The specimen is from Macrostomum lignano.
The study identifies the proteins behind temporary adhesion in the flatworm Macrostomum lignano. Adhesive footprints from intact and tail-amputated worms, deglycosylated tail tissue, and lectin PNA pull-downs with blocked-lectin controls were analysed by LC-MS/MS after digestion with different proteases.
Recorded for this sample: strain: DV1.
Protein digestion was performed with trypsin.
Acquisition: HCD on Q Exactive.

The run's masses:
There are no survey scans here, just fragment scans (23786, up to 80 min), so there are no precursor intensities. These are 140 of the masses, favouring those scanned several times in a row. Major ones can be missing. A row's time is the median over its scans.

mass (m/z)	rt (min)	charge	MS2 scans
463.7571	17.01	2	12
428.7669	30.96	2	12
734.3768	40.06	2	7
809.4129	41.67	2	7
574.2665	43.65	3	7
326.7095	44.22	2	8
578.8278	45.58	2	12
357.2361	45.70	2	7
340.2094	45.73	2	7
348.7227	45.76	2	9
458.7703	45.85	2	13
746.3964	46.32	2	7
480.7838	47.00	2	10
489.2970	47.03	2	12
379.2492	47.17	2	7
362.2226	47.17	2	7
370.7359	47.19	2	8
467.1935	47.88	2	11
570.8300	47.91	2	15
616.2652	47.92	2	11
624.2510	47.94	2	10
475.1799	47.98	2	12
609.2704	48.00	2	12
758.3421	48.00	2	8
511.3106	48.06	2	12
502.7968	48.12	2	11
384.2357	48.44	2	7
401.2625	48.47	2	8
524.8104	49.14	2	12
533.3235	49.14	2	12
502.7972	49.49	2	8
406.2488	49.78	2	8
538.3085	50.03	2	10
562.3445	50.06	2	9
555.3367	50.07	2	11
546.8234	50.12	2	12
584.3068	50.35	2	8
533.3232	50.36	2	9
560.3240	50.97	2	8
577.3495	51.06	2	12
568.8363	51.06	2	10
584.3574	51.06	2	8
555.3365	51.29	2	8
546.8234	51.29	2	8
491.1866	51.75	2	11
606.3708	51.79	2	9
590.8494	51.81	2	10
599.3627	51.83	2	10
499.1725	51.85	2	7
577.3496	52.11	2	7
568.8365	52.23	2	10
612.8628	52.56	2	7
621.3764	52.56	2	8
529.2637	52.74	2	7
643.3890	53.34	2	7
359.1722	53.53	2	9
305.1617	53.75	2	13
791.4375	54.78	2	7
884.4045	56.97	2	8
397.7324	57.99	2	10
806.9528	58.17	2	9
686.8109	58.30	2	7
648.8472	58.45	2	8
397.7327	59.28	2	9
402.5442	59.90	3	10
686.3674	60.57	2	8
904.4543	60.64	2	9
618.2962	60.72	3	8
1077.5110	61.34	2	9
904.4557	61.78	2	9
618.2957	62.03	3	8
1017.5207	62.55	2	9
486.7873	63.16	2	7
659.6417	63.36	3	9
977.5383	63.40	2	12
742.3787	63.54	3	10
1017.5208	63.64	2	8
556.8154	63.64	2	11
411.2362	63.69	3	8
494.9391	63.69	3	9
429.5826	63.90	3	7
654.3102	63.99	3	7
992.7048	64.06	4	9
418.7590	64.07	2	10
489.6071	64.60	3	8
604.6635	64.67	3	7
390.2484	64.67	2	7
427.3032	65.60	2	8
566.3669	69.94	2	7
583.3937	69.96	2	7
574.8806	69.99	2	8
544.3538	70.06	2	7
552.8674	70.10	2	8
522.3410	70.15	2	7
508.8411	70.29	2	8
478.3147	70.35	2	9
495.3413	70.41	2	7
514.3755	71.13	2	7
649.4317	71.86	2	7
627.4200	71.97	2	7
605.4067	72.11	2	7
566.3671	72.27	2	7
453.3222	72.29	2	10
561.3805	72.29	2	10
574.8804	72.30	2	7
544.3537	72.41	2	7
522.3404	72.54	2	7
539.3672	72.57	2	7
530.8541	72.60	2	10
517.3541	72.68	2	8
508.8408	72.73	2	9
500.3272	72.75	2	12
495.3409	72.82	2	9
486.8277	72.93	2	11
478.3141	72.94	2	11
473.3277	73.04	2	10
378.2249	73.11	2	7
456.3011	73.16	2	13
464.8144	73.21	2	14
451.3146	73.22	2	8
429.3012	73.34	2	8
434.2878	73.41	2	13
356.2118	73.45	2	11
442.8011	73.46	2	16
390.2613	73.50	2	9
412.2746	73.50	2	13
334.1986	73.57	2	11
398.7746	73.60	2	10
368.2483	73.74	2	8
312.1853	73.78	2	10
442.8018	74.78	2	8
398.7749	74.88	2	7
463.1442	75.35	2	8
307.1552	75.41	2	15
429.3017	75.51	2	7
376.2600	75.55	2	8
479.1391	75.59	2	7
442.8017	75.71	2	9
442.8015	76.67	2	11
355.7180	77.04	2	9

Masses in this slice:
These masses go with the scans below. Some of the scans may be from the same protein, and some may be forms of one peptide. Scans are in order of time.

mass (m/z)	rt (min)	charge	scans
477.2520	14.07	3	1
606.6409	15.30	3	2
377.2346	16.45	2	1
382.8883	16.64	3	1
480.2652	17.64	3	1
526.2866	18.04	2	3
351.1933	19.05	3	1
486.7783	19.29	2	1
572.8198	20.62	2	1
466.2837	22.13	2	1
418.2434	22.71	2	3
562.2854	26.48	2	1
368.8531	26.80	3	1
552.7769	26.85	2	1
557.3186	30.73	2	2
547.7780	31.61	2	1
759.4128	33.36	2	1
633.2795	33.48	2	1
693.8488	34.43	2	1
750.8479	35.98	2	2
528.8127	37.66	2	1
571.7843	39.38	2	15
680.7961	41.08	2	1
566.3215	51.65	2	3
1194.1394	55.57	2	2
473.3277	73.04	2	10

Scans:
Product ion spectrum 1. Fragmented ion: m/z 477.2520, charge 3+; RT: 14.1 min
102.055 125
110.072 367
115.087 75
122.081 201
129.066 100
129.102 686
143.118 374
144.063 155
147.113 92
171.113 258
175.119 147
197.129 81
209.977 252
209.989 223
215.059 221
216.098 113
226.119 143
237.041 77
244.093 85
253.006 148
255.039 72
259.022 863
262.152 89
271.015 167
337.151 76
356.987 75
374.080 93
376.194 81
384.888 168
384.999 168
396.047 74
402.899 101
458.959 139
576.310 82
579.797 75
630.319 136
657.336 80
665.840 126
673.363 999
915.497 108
Labelled peaks: {"175.12": "y1", "262.15": "y2", "376.19": "y3", "576.31": "y5", "673.36": "y6", "915.50": "y8", "579.80": "y10++", "630.32": "y11++", "665.84": "y12++", "171.11": "b2", "143.12": "a2", "102.06": "E immonium"}
Possible identities:
- VATNENKPVTNSR | 0.99
Protein: YTH domain-containing protein (BOX15_Mlig013895g3, A0A267FJL4)

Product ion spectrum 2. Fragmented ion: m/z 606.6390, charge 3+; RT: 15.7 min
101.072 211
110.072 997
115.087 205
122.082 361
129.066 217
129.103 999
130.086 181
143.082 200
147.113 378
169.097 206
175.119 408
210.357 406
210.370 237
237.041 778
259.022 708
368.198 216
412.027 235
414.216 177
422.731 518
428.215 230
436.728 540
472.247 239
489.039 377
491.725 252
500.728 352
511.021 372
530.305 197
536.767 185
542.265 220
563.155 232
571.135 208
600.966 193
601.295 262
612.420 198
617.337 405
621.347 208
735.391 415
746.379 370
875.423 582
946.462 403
Labelled peaks: {"175.12": "y1", "530.31": "y6", "617.34": "y7", "746.38": "y8", "875.42": "y9", "946.46": "y10", "542.27": "y11++", "621.35": "b5", "735.39": "b6", "368.20": "b6++", "436.73": "b7++", "472.25": "b8++", "536.77": "b9++", "601.30": "b10++", "428.22": "b7-NH3++", "600.97": "prec-NH3+++", "101.07": "internal-GA-CO", "129.07": "internal-GA", "110.07": "H immonium"}
Possible identities:
- RVEHVNHAEESGAVAGR | 0.99
Protein: Pyr_redox_2 domain-containing protein (BOX15_Mlig024492g2, A0A267GKN1)

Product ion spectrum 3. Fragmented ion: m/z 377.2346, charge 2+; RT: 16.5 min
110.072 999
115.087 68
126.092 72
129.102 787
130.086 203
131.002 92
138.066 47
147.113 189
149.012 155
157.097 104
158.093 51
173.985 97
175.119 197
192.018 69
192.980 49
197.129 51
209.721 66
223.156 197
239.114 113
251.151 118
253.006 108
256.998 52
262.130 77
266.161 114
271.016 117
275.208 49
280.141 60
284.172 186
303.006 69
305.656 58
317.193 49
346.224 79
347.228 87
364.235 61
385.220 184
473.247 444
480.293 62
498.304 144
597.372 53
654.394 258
Labelled peaks: {"147.11": "y1", "284.17": "y2", "385.22": "y3", "498.30": "y4", "597.37": "y5", "654.39": "y6", "157.10": "b2", "130.09": "y1-NH3", "266.16": "y2-H2O", "480.29": "y4-H2O", "129.10": "a2", "239.11": "internal-TH", "110.07": "H immonium"}
Possible identities:
- VGVITHK | 0.99
Protein: S4 RNA-binding domain-containing protein (A0A1I8J519)

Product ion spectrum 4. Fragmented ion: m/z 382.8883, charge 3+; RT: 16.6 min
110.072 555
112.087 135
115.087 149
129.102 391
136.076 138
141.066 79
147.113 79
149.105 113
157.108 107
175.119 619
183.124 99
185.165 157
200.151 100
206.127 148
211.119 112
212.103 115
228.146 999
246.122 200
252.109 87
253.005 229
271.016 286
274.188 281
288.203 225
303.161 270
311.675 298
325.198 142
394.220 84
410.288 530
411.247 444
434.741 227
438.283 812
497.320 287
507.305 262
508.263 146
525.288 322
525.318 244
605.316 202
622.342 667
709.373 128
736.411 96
Labelled peaks: {"175.12": "y1", "274.19": "y2", "411.25": "y3", "206.13": "y3++", "525.29": "y4", "622.34": "y5", "311.68": "y5++", "709.37": "y6", "228.15": "b2", "325.20": "b3", "438.28": "b4", "525.32": "b5", "736.41": "b7", "157.11": "y1-H2O", "394.22": "y3-NH3", "508.26": "y4-NH3", "605.32": "y5-NH3", "303.16": "y5-NH3++", "211.12": "b2-NH3", "507.31": "b5-H2O", "200.15": "a2", "410.29": "a4", "497.32": "a5", "212.10": "internal-PN", "252.11": "internal-NH", "110.07": "H immonium", "112.09": "R-NH3 immonium"}
Possible identities:
- RAPLSPNHVR | 0.99
Protein: Uncharacterized protein (BOX15_Mlig011681g1, A0A267E7W7)

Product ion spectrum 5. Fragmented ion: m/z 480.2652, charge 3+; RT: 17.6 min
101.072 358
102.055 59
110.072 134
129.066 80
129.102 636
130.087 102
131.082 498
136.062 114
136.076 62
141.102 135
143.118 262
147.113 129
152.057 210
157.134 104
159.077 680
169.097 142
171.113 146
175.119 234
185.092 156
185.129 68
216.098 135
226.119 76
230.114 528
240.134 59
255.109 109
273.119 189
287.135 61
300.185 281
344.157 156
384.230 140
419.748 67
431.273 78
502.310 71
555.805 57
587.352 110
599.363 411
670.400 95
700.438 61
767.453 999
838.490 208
Labelled peaks: {"175.12": "y1", "431.27": "y4", "502.31": "y5", "599.36": "y6", "300.19": "y6++", "670.40": "y7", "767.45": "y8", "384.23": "y8++", "838.49": "y9", "419.75": "y9++", "555.81": "y12++", "159.08": "b2", "230.11": "b3", "131.08": "a2", "129.07": "internal-AG", "141.10": "internal-AP-CO", "143.12": "internal-AV-CO", "169.10": "internal-AP", "171.11": "internal-AV", "216.10": "internal-SQ", "240.13": "internal-APA", "255.11": "internal-GSQ-H2O", "273.12": "internal-GSQ", "287.14": "internal-SQA", "344.16": "internal-GSQA", "101.07": "Q immonium"}
Possible identities:
- SAAVGSQAPAPAAGKR | 0.99
Protein: Uncharacterized protein (A0A1I8ICH8)

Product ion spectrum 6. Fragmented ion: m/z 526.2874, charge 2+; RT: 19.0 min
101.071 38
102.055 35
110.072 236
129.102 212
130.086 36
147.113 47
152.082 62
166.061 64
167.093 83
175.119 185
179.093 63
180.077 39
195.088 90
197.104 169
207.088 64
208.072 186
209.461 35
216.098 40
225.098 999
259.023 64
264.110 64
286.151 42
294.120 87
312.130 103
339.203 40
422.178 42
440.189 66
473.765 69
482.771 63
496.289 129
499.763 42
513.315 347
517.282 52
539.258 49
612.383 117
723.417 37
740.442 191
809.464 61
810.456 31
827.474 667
Labelled peaks: {"175.12": "y1", "513.32": "y4", "612.38": "y5", "740.44": "y6", "827.47": "y7", "482.77": "y8++", "225.10": "b2", "312.13": "b3", "440.19": "b4", "539.26": "b5", "286.15": "y2-NH3", "496.29": "y4-NH3", "723.42": "y6-NH3", "809.46": "y7-H2O", "473.77": "y8-H2O++", "207.09": "b2-H2O", "294.12": "b3-H2O", "422.18": "b4-H2O", "197.10": "a2", "517.28": "prec-H2O++", "216.10": "internal-SQ", "339.20": "internal-PLQ", "101.07": "Q immonium", "110.07": "H immonium"}
Possible identities:
- SHSQVPLQR | 0.99
Protein: Large ribosomal subunit protein eL28 (BOX15_Mlig032696g1, A0A267DM88)

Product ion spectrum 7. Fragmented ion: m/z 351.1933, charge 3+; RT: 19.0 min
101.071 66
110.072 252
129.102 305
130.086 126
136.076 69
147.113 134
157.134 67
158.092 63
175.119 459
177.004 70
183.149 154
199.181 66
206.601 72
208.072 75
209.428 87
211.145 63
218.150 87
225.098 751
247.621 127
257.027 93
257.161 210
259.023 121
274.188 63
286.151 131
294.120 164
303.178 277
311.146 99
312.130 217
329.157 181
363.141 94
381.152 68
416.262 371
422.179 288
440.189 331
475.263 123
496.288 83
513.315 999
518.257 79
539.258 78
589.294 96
Same neutral mass as scan 6, at another charge and at about the same time. Recurring here: scan 6's b2, b3, b4, b5, y1 and y4.
Labelled peaks: {"175.12": "y1", "303.18": "y2", "416.26": "y3", "513.32": "y4", "257.16": "y4++", "225.10": "b2", "312.13": "b3", "440.19": "b4", "539.26": "b5", "158.09": "y1-NH3", "286.15": "y2-NH3", "496.29": "y4-NH3", "294.12": "b3-H2O", "422.18": "b4-H2O", "183.15": "internal-PL-CO", "211.15": "internal-PL", "101.07": "Q immonium", "110.07": "H immonium"}
Possible identities:
- SHSQVPLQR | 0.99
Protein: Large ribosomal subunit protein eL28 (BOX15_Mlig032696g1, A0A267DM88)

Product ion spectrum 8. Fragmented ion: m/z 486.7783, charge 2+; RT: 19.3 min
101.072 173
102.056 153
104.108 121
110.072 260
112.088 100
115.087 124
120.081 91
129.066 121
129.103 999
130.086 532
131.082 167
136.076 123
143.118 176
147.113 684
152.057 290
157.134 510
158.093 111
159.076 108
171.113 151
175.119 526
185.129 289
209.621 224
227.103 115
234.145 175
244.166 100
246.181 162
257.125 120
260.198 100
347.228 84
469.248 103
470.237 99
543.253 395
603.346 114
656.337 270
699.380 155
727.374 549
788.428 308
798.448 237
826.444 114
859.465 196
Labelled peaks: {"147.11": "y1", "234.15": "y2", "347.23": "y3", "603.35": "y5", "788.43": "y7", "859.47": "y8", "185.13": "b2", "826.44": "b8", "129.10": "y1-H2O", "130.09": "y1-NH3", "157.13": "a2", "798.45": "a8", "257.13": "internal-AGQ", "101.07": "Q immonium"}
Possible identities:
- LAGQQQLSK | 0.99
Protein: ubiquitinyl hydrolase 1 (BOX15_Mlig017378g2, A0A267G582)

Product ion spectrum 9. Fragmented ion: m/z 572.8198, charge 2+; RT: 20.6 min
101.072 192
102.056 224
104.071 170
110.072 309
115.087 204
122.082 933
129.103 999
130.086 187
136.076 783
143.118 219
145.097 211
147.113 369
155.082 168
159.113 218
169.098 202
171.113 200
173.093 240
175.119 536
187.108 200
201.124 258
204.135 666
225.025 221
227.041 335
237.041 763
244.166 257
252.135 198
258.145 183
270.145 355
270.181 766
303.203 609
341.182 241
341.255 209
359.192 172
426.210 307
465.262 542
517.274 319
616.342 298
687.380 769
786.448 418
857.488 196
Labelled peaks: {"147.11": "y1", "517.27": "y4", "616.34": "y5", "687.38": "y6", "786.45": "y7", "857.49": "y8", "187.11": "b2", "359.19": "b4", "129.10": "y1-H2O", "130.09": "y1-NH3", "258.15": "y2-NH3", "169.10": "b2-H2O", "270.15": "b3-H2O", "341.18": "b4-H2O", "159.11": "a2", "270.18": "internal-VAV", "101.07": "Q immonium"}
Possible identities:
- VSTAVAVNQQK | 0.99
Protein: Vitellogenin domain-containing protein (BOX15_Mlig024341g3, A0A267GF58)

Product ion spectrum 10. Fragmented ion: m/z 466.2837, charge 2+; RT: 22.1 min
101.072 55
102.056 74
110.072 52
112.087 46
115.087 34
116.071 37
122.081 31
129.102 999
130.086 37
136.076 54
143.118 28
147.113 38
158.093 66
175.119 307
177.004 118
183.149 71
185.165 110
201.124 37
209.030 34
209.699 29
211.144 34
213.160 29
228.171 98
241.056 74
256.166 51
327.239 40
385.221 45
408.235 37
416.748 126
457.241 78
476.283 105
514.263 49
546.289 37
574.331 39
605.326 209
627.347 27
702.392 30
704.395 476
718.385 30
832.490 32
Labelled peaks: {"175.12": "y1", "476.28": "y4", "605.33": "y5", "704.40": "y6", "832.49": "y7", "416.75": "y7++", "228.17": "b2", "327.24": "b3", "158.09": "y1-NH3", "408.24": "y7-NH3++", "211.14": "b2-NH3", "102.06": "E immonium", "112.09": "R-NH3 immonium"}
Possible identities:
- VKVETSLR | 0.99
Protein: Vitellogenin domain-containing protein (BOX15_Mlig024341g3, A0A267GF58)

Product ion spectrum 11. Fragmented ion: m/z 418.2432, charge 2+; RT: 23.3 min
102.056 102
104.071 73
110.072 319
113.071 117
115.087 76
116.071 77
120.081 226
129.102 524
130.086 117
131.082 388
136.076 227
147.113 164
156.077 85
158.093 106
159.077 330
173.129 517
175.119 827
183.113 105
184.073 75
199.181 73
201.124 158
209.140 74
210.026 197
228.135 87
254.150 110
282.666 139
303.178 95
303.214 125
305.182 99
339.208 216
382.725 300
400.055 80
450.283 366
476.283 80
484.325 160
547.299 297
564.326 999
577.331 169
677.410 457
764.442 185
Labelled peaks: {"175.12": "y1", "303.21": "y2", "450.28": "y3", "564.33": "y4", "282.67": "y4++", "677.41": "y5", "339.21": "y5++", "764.44": "y6", "382.73": "y6++", "159.08": "b2", "158.09": "y1-NH3", "547.30": "y4-NH3", "254.15": "b3-H2O", "131.08": "a2", "173.13": "internal-SL-CO", "183.11": "internal-SL-H2O", "201.12": "internal-SL", "228.14": "internal-LN", "120.08": "F immonium"}
Possible identities:
- ASLNFKR | 0.99
Protein: Vitellogenin domain-containing protein (BOX15_Mlig024341g3, A0A267GF58)

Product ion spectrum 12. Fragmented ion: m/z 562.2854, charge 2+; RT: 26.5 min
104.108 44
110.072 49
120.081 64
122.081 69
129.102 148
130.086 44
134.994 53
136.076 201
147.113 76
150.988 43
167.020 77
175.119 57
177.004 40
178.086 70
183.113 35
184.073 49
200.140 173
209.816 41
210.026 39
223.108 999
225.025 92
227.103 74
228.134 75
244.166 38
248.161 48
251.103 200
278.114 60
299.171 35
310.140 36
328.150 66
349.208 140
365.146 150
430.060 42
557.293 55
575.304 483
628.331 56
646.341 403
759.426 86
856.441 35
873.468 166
Labelled peaks: {"147.11": "y1", "248.16": "y2", "349.21": "y3", "575.30": "y5", "646.34": "y6", "759.43": "y7", "873.47": "y8", "251.10": "b2", "365.15": "b3", "129.10": "y1-H2O", "130.09": "y1-NH3", "557.29": "y5-H2O", "628.33": "y6-H2O", "856.44": "y8-NH3", "223.11": "a2", "200.14": "internal-NI-CO", "227.10": "internal-PE", "228.13": "internal-NI", "278.11": "internal-YN", "299.17": "internal-NIA", "310.14": "internal-PET-H2O", "328.15": "internal-PET", "136.08": "Y immonium"}
Possible identities:
- SYNIAPETTK | 0.99
Protein: Leucine-rich repeat protein (A0A1I8HRG4)

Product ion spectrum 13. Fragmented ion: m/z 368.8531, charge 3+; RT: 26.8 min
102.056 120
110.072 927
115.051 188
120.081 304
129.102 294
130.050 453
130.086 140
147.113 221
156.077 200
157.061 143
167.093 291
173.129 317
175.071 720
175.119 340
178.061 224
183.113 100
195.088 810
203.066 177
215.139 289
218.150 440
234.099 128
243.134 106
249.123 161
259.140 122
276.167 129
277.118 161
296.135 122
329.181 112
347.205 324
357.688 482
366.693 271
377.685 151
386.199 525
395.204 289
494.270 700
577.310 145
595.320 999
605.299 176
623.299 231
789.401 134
Labelled peaks: {"175.12": "y1", "276.17": "y2", "347.21": "y3", "494.27": "y4", "595.32": "y5", "366.69": "y6++", "789.40": "y7", "395.20": "y7++", "203.07": "b2", "259.14": "y2-NH3", "577.31": "y5-H2O", "357.69": "y6-H2O++", "386.20": "y7-H2O++", "175.07": "a2", "167.09": "internal-GH-CO", "195.09": "internal-GH", "249.12": "internal-TF", "296.14": "internal-GHT", "110.07": "H immonium", "120.08": "F immonium"}
Possible identities:
- DSLGHTFATR | 0.99
Protein: S4 RNA-binding domain-containing protein (A0A1I8J519)

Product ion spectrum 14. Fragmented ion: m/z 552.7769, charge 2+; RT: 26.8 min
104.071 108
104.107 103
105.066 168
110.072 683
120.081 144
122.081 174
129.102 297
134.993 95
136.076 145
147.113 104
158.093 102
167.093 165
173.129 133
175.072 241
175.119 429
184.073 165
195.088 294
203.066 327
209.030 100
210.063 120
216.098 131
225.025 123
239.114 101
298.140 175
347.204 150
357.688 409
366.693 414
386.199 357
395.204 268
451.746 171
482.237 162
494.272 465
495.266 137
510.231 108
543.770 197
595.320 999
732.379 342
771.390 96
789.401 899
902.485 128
Same neutral mass as scan 13, at another charge and at about the same time. Recurring here: scan 13's b2, y1, y3, y4, y5, y6++, y7 and y7++.
Labelled peaks: {"175.12": "y1", "347.20": "y3", "494.27": "y4", "595.32": "y5", "732.38": "y6", "366.69": "y6++", "789.40": "y7", "395.20": "y7++", "902.49": "y8", "451.75": "y8++", "495.27": "y9++", "203.07": "b2", "510.23": "b5", "158.09": "y1-NH3", "357.69": "y6-H2O++", "771.39": "y7-H2O", "386.20": "y7-H2O++", "298.14": "b3-H2O", "175.07": "a2", "482.24": "a5", "543.77": "prec-H2O++", "167.09": "internal-GH-CO", "195.09": "internal-GH", "239.11": "internal-HT", "110.07": "H immonium", "120.08": "F immonium"}
Possible identities:
- DSLGHTFATR | 0.99
Protein: S4 RNA-binding domain-containing protein (A0A1I8J519)

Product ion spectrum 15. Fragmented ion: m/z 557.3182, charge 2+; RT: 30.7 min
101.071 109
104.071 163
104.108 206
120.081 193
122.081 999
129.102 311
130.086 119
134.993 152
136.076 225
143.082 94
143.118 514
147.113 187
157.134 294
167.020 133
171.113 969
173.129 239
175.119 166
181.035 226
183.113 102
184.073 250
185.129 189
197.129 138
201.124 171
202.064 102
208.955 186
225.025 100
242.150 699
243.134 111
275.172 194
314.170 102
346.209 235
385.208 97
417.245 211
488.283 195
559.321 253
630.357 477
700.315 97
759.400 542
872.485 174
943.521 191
Labelled peaks: {"147.11": "y1", "275.17": "y3", "346.21": "y4", "417.25": "y5", "488.28": "y6", "559.32": "y7", "630.36": "y8", "759.40": "y9", "872.49": "y10", "943.52": "y11", "171.11": "b2", "242.15": "b3", "129.10": "y1-H2O", "130.09": "y1-NH3", "201.12": "y2-NH3", "143.12": "a2", "143.08": "internal-AA", "157.13": "internal-AL-CO", "185.13": "internal-AL", "243.13": "internal-LE", "314.17": "internal-ALE", "385.21": "internal-AALE"}
Possible identities:
- VAALEAAAAAGAK | 0.99
Protein: LTD domain-containing protein (BOX15_Mlig006649g1, A0A267FNW1)

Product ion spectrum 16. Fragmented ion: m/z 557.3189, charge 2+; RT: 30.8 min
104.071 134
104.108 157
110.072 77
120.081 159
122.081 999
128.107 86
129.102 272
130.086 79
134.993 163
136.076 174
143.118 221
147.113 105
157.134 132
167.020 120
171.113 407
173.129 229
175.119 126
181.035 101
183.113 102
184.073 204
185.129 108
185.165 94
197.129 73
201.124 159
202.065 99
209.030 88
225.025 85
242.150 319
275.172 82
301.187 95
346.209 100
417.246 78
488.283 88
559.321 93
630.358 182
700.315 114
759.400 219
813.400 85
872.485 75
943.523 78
Same precursor as scan 15 and at about the same time. Shared peaks include scan 15's y4, y5, y6, y7, y8, y9, y10 and y11.
Labelled peaks: {"147.11": "y1", "275.17": "y3", "346.21": "y4", "417.25": "y5", "488.28": "y6", "559.32": "y7", "630.36": "y8", "759.40": "y9", "872.49": "y10", "943.52": "y11", "171.11": "b2", "242.15": "b3", "129.10": "y1-H2O", "130.09": "y1-NH3", "201.12": "y2-NH3", "143.12": "a2"}
Possible identities:
- VAALEAAAAAGAK | 0.99
Protein: LTD domain-containing protein (BOX15_Mlig006649g1, A0A267FNW1)

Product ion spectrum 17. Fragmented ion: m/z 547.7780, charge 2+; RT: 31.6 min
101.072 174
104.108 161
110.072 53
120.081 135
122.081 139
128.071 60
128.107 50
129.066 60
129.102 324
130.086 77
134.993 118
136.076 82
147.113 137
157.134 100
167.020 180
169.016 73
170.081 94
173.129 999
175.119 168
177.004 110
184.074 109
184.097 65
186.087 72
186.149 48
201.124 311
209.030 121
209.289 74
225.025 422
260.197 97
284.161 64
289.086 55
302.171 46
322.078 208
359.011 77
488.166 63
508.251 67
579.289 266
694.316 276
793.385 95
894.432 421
Labelled peaks: {"175.12": "y1", "508.25": "y4", "579.29": "y5", "694.32": "y6", "793.39": "y7", "894.43": "y8", "201.12": "b2", "302.17": "b3", "284.16": "b3-H2O", "173.13": "a2", "101.07": "internal-AG-CO", "129.07": "internal-AG", "120.08": "F immonium"}
Possible identities:
- TVTVDAGFER | 0.99
Protein: Vitellogenin domain-containing protein (BOX15_Mlig024341g3, A0A267GF58)

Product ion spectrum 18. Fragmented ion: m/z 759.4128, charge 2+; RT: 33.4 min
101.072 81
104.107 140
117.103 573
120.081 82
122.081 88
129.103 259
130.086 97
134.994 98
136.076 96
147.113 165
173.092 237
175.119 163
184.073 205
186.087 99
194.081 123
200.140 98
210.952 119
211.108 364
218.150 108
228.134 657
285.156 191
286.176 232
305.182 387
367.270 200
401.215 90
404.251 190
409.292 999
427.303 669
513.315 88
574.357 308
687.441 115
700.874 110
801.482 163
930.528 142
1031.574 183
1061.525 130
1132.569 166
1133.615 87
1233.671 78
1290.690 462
Labelled peaks: {"147.11": "y1", "218.15": "y2", "305.18": "y3", "404.25": "y4", "574.36": "y6", "687.44": "y7", "801.48": "y8", "930.53": "y9", "1031.57": "y10", "1233.67": "y12", "1290.69": "y13", "228.13": "b2", "285.16": "b3", "129.10": "y1-H2O", "130.09": "y1-NH3", "700.87": "y14-H2O++", "211.11": "b2-NH3", "200.14": "a2", "186.09": "internal-QG", "101.07": "Q immonium"}
Possible identities:
- VQGTTTENLGLVSAK | 0.99
Protein: Vitellogenin domain-containing protein (BOX15_Mlig024341g3, A0A267GF58)

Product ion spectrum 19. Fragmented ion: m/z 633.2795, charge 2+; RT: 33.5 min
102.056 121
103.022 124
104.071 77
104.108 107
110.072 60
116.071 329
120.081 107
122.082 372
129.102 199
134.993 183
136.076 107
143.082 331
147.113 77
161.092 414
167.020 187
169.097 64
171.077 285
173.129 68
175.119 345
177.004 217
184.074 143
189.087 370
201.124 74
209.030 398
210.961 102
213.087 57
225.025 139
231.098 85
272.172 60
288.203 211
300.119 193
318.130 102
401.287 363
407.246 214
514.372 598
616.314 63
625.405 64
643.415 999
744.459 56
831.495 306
Labelled peaks: no assignments
Possible identities: no peptide assigned

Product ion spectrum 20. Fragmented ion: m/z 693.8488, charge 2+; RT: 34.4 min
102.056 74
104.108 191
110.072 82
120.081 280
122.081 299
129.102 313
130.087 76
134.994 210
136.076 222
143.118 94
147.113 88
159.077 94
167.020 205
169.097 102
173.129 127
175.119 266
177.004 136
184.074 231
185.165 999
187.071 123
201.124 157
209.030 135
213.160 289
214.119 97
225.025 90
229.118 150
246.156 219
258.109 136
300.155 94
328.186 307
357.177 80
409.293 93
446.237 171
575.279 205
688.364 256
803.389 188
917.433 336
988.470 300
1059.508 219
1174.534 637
Labelled peaks: {"175.12": "y1", "246.16": "y2", "446.24": "y4", "575.28": "y5", "688.36": "y6", "803.39": "y7", "917.43": "y8", "988.47": "y9", "1059.51": "y10", "1174.53": "y11", "213.16": "b2", "328.19": "b3", "185.17": "a2", "159.08": "internal-DA-CO", "187.07": "internal-DA", "201.12": "internal-ID-CO", "229.12": "internal-ID", "258.11": "internal-DAA", "300.16": "internal-IDA", "102.06": "E immonium"}
Possible identities:
- VIDAANDIEAEAR | 0.99
Protein: Ku domain-containing protein (BOX15_Mlig018240g4, A0A267GBZ5)

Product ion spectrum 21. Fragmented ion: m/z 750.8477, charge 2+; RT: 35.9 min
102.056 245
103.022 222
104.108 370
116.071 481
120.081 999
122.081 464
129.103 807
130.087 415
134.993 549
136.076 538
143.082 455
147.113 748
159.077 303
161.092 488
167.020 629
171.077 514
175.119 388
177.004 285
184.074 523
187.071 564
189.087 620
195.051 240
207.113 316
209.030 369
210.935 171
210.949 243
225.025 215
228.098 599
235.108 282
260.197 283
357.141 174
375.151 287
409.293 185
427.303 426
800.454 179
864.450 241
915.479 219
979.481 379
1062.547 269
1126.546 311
Labelled peaks: {"147.11": "y1", "260.20": "y2", "864.45": "y7", "979.48": "y8", "1126.55": "y9", "189.09": "b2", "375.15": "b4", "129.10": "y1-H2O", "130.09": "y1-NH3", "800.45": "y7-CH4SO", "915.48": "y8-CH4SO", "1062.55": "y9-CH4SO", "171.08": "b2-H2O", "228.10": "b3-H2O", "357.14": "b4-H2O", "161.09": "a2", "102.06": "E immonium", "120.08": "F immonium"}
Possible identities:
- STGEFDTNM(+15.99)ELIK | 0.99
Protein: Vitellogenin domain-containing protein (BOX15_Mlig024341g3, A0A267GF58)

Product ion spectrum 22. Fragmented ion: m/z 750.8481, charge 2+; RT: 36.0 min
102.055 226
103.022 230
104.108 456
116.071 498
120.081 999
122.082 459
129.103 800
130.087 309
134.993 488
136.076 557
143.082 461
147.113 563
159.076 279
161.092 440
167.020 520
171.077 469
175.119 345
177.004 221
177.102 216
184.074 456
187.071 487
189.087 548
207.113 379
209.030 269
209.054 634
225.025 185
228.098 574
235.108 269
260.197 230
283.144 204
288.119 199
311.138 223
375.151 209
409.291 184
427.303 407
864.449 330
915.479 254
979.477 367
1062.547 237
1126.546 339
The same precursor as scan 21 and at about the same time. Recurring here: scan 21's b2, b4, y1, y2, y7, y8 and y9.
Labelled peaks: {"147.11": "y1", "260.20": "y2", "864.45": "y7", "979.48": "y8", "1126.55": "y9", "189.09": "b2", "375.15": "b4", "129.10": "y1-H2O", "130.09": "y1-NH3", "915.48": "y8-CH4SO", "1062.55": "y9-CH4SO", "171.08": "b2-H2O", "228.10": "b3-H2O", "161.09": "a2", "288.12": "internal-TGE", "102.06": "E immonium", "120.08": "F immonium"}
Possible identities:
- STGEFDTNM(+15.99)ELIK | 0.99
Protein: Vitellogenin domain-containing protein (BOX15_Mlig024341g3, A0A267GF58)

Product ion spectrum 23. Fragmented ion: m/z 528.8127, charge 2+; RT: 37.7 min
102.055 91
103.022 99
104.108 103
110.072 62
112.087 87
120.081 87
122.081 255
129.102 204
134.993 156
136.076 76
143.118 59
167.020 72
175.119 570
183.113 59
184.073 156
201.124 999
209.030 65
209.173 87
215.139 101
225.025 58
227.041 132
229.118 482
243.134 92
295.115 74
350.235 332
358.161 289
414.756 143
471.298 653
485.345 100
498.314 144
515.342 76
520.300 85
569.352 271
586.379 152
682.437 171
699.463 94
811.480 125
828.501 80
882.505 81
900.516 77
Labelled peaks: {"175.12": "y1", "515.34": "y4", "586.38": "y5", "699.46": "y6", "350.24": "y6++", "828.50": "y7", "414.76": "y7++", "471.30": "y8++", "229.12": "b2", "358.16": "b3", "882.51": "b8", "498.31": "y4-NH3", "569.35": "y5-NH3", "682.44": "y6-NH3", "811.48": "y7-NH3", "201.12": "a2", "520.30": "prec-NH3++", "215.14": "internal-LE-CO", "243.13": "internal-LE", "102.06": "E immonium", "112.09": "R-NH3 immonium"}
Possible identities:
- DLELAALRR | 0.99
Protein: Large ribosomal subunit protein eL28 (BOX15_Mlig032696g1, A0A267DM88)

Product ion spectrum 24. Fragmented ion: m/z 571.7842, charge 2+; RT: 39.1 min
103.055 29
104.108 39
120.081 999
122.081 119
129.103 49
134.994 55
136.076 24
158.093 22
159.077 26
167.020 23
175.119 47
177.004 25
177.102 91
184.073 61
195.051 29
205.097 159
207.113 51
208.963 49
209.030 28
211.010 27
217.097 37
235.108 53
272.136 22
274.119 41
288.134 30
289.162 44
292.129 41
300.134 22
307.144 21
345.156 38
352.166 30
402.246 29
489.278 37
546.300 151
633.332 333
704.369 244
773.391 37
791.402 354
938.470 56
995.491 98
Labelled peaks: no assignments
Possible identities: none found

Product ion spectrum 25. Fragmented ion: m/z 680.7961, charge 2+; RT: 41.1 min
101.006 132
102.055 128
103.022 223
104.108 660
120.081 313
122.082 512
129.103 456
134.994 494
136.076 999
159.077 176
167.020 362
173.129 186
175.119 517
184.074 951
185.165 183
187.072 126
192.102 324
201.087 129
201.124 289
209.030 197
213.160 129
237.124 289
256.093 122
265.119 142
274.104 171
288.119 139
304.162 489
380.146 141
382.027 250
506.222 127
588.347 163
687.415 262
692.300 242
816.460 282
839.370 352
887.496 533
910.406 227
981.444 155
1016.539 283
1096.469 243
Labelled peaks: {"175.12": "y1", "304.16": "y2", "506.22": "y4", "692.30": "y5", "839.37": "y6", "910.41": "y7", "981.44": "y8", "1096.47": "y9", "265.12": "b2", "380.15": "b3", "237.12": "a2", "288.12": "internal-TDA", "102.06": "E immonium", "120.08": "F immonium", "136.08": "Y immonium"}
Possible identities:
- YTDAAFWSDER | 0.99
Protein: Vitellogenin domain-containing protein (BOX15_Mlig024341g3, A0A267GF58)

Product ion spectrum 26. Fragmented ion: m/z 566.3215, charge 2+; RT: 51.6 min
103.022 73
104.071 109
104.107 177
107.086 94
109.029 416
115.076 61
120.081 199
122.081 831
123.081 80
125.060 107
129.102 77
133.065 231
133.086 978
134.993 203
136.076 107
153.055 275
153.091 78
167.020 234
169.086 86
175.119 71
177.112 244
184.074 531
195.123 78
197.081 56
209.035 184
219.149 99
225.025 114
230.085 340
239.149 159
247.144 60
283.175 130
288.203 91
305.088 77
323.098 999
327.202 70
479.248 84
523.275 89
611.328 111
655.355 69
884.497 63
Labelled peaks: no assignments
Possible identities: unidentified

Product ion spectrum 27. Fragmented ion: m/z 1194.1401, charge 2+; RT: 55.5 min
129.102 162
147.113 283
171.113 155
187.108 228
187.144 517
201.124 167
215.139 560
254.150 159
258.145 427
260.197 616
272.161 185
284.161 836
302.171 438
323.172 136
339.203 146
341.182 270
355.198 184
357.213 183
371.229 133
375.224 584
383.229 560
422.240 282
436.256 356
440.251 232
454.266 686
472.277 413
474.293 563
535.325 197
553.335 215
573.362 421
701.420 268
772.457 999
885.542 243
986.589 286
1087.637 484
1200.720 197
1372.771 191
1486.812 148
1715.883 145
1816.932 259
Labelled peaks: no assignments
Possible identities: not identified

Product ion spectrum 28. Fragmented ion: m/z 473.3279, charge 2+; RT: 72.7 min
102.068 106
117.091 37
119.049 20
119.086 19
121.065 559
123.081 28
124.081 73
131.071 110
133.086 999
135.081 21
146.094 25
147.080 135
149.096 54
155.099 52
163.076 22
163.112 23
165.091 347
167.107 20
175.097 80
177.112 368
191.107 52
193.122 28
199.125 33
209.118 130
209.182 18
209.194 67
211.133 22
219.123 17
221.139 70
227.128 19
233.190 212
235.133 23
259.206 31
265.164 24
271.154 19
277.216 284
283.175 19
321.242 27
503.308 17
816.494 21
Labelled peaks: no assignments
Possible identities: no reliable match

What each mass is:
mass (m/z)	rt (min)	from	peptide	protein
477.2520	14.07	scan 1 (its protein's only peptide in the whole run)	VATNENKPVTNSR	YTH domain-containing protein (A0A267FJL4) (rests on one peptide)
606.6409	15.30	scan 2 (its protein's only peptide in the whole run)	RVEHVNHAEESGAVAGR	Pyr_redox_2 domain-containing protein (A0A267GKN1) (rests on one peptide)
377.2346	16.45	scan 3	VGVITHK	S4 RNA-binding domain-containing protein (A0A1I8J519)
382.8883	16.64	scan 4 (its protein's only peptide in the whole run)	RAPLSPNHVR	Uncharacterized protein (A0A267E7W7) (rests on one peptide)
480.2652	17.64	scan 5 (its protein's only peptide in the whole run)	SAAVGSQAPAPAAGKR	Uncharacterized protein (A0A1I8ICH8) (rests on one peptide)
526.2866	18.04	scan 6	SHSQVPLQR	Large ribosomal subunit protein eL28 (A0A267DM88)
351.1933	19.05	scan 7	SHSQVPLQR	Large ribosomal subunit protein eL28 (A0A267DM88)
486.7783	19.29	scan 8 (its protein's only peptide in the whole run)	LAGQQQLSK	ubiquitinyl hydrolase 1 (A0A267G582) (rests on one peptide)
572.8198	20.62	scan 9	VSTAVAVNQQK	Vitellogenin domain-containing protein (A0A267GF58)
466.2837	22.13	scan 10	VKVETSLR	Vitellogenin domain-containing protein (A0A267GF58)
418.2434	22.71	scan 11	ASLNFKR	Vitellogenin domain-containing protein (A0A267GF58)
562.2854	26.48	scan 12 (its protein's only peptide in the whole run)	SYNIAPETTK	Leucine-rich repeat protein (A0A1I8HRG4) (rests on one peptide)
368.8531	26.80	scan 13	DSLGHTFATR	S4 RNA-binding domain-containing protein (A0A1I8J519)
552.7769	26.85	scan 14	DSLGHTFATR	S4 RNA-binding domain-containing protein (A0A1I8J519)
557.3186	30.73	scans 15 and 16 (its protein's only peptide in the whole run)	VAALEAAAAAGAK	LTD domain-containing protein (A0A267FNW1) (rests on one peptide)
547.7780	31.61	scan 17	TVTVDAGFER	Vitellogenin domain-containing protein (A0A267GF58)
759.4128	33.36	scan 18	VQGTTTENLGLVSAK	Vitellogenin domain-containing protein (A0A267GF58)
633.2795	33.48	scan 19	unknown	-
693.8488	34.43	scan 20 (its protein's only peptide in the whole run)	VIDAANDIEAEAR	Ku domain-containing protein (A0A267GBZ5) (rests on one peptide)
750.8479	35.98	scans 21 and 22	STGEFDTNM(+15.99)ELIK	Vitellogenin domain-containing protein (A0A267GF58)
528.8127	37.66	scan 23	DLELAALRR	Large ribosomal subunit protein eL28 (A0A267DM88)
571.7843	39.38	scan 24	unknown	-
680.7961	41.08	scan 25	YTDAAFWSDER	Vitellogenin domain-containing protein (A0A267GF58)
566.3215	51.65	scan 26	unknown	-
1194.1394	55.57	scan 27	unknown	-
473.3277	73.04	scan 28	likely a PEG-type polymer or detergent, one of a series with steps of C2H4O	-

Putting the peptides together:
- Scans 3, 13 and 14: 2 peptides of S4 RNA-binding domain-containing protein (A0A1I8J519). These scans cover residues 498-504 and 517-526 of its 794 residues.
- Scans 6, 7 and 23: 2 peptides of Large ribosomal subunit protein eL28 (BOX15_Mlig032696g1, A0A267DM88). These scans cover residues 99-107 and 129-137 of its 151 residues.
- Scans 9, 10, 11, 17, 18, 21, 22 and 25: 7 peptides of Vitellogenin domain-containing protein (BOX15_Mlig024341g3, A0A267GF58). These scans cover residues 168-174, 291-298, 636-646, 935-944, 1515-1525 and 1957-1984 of its 3662 residues.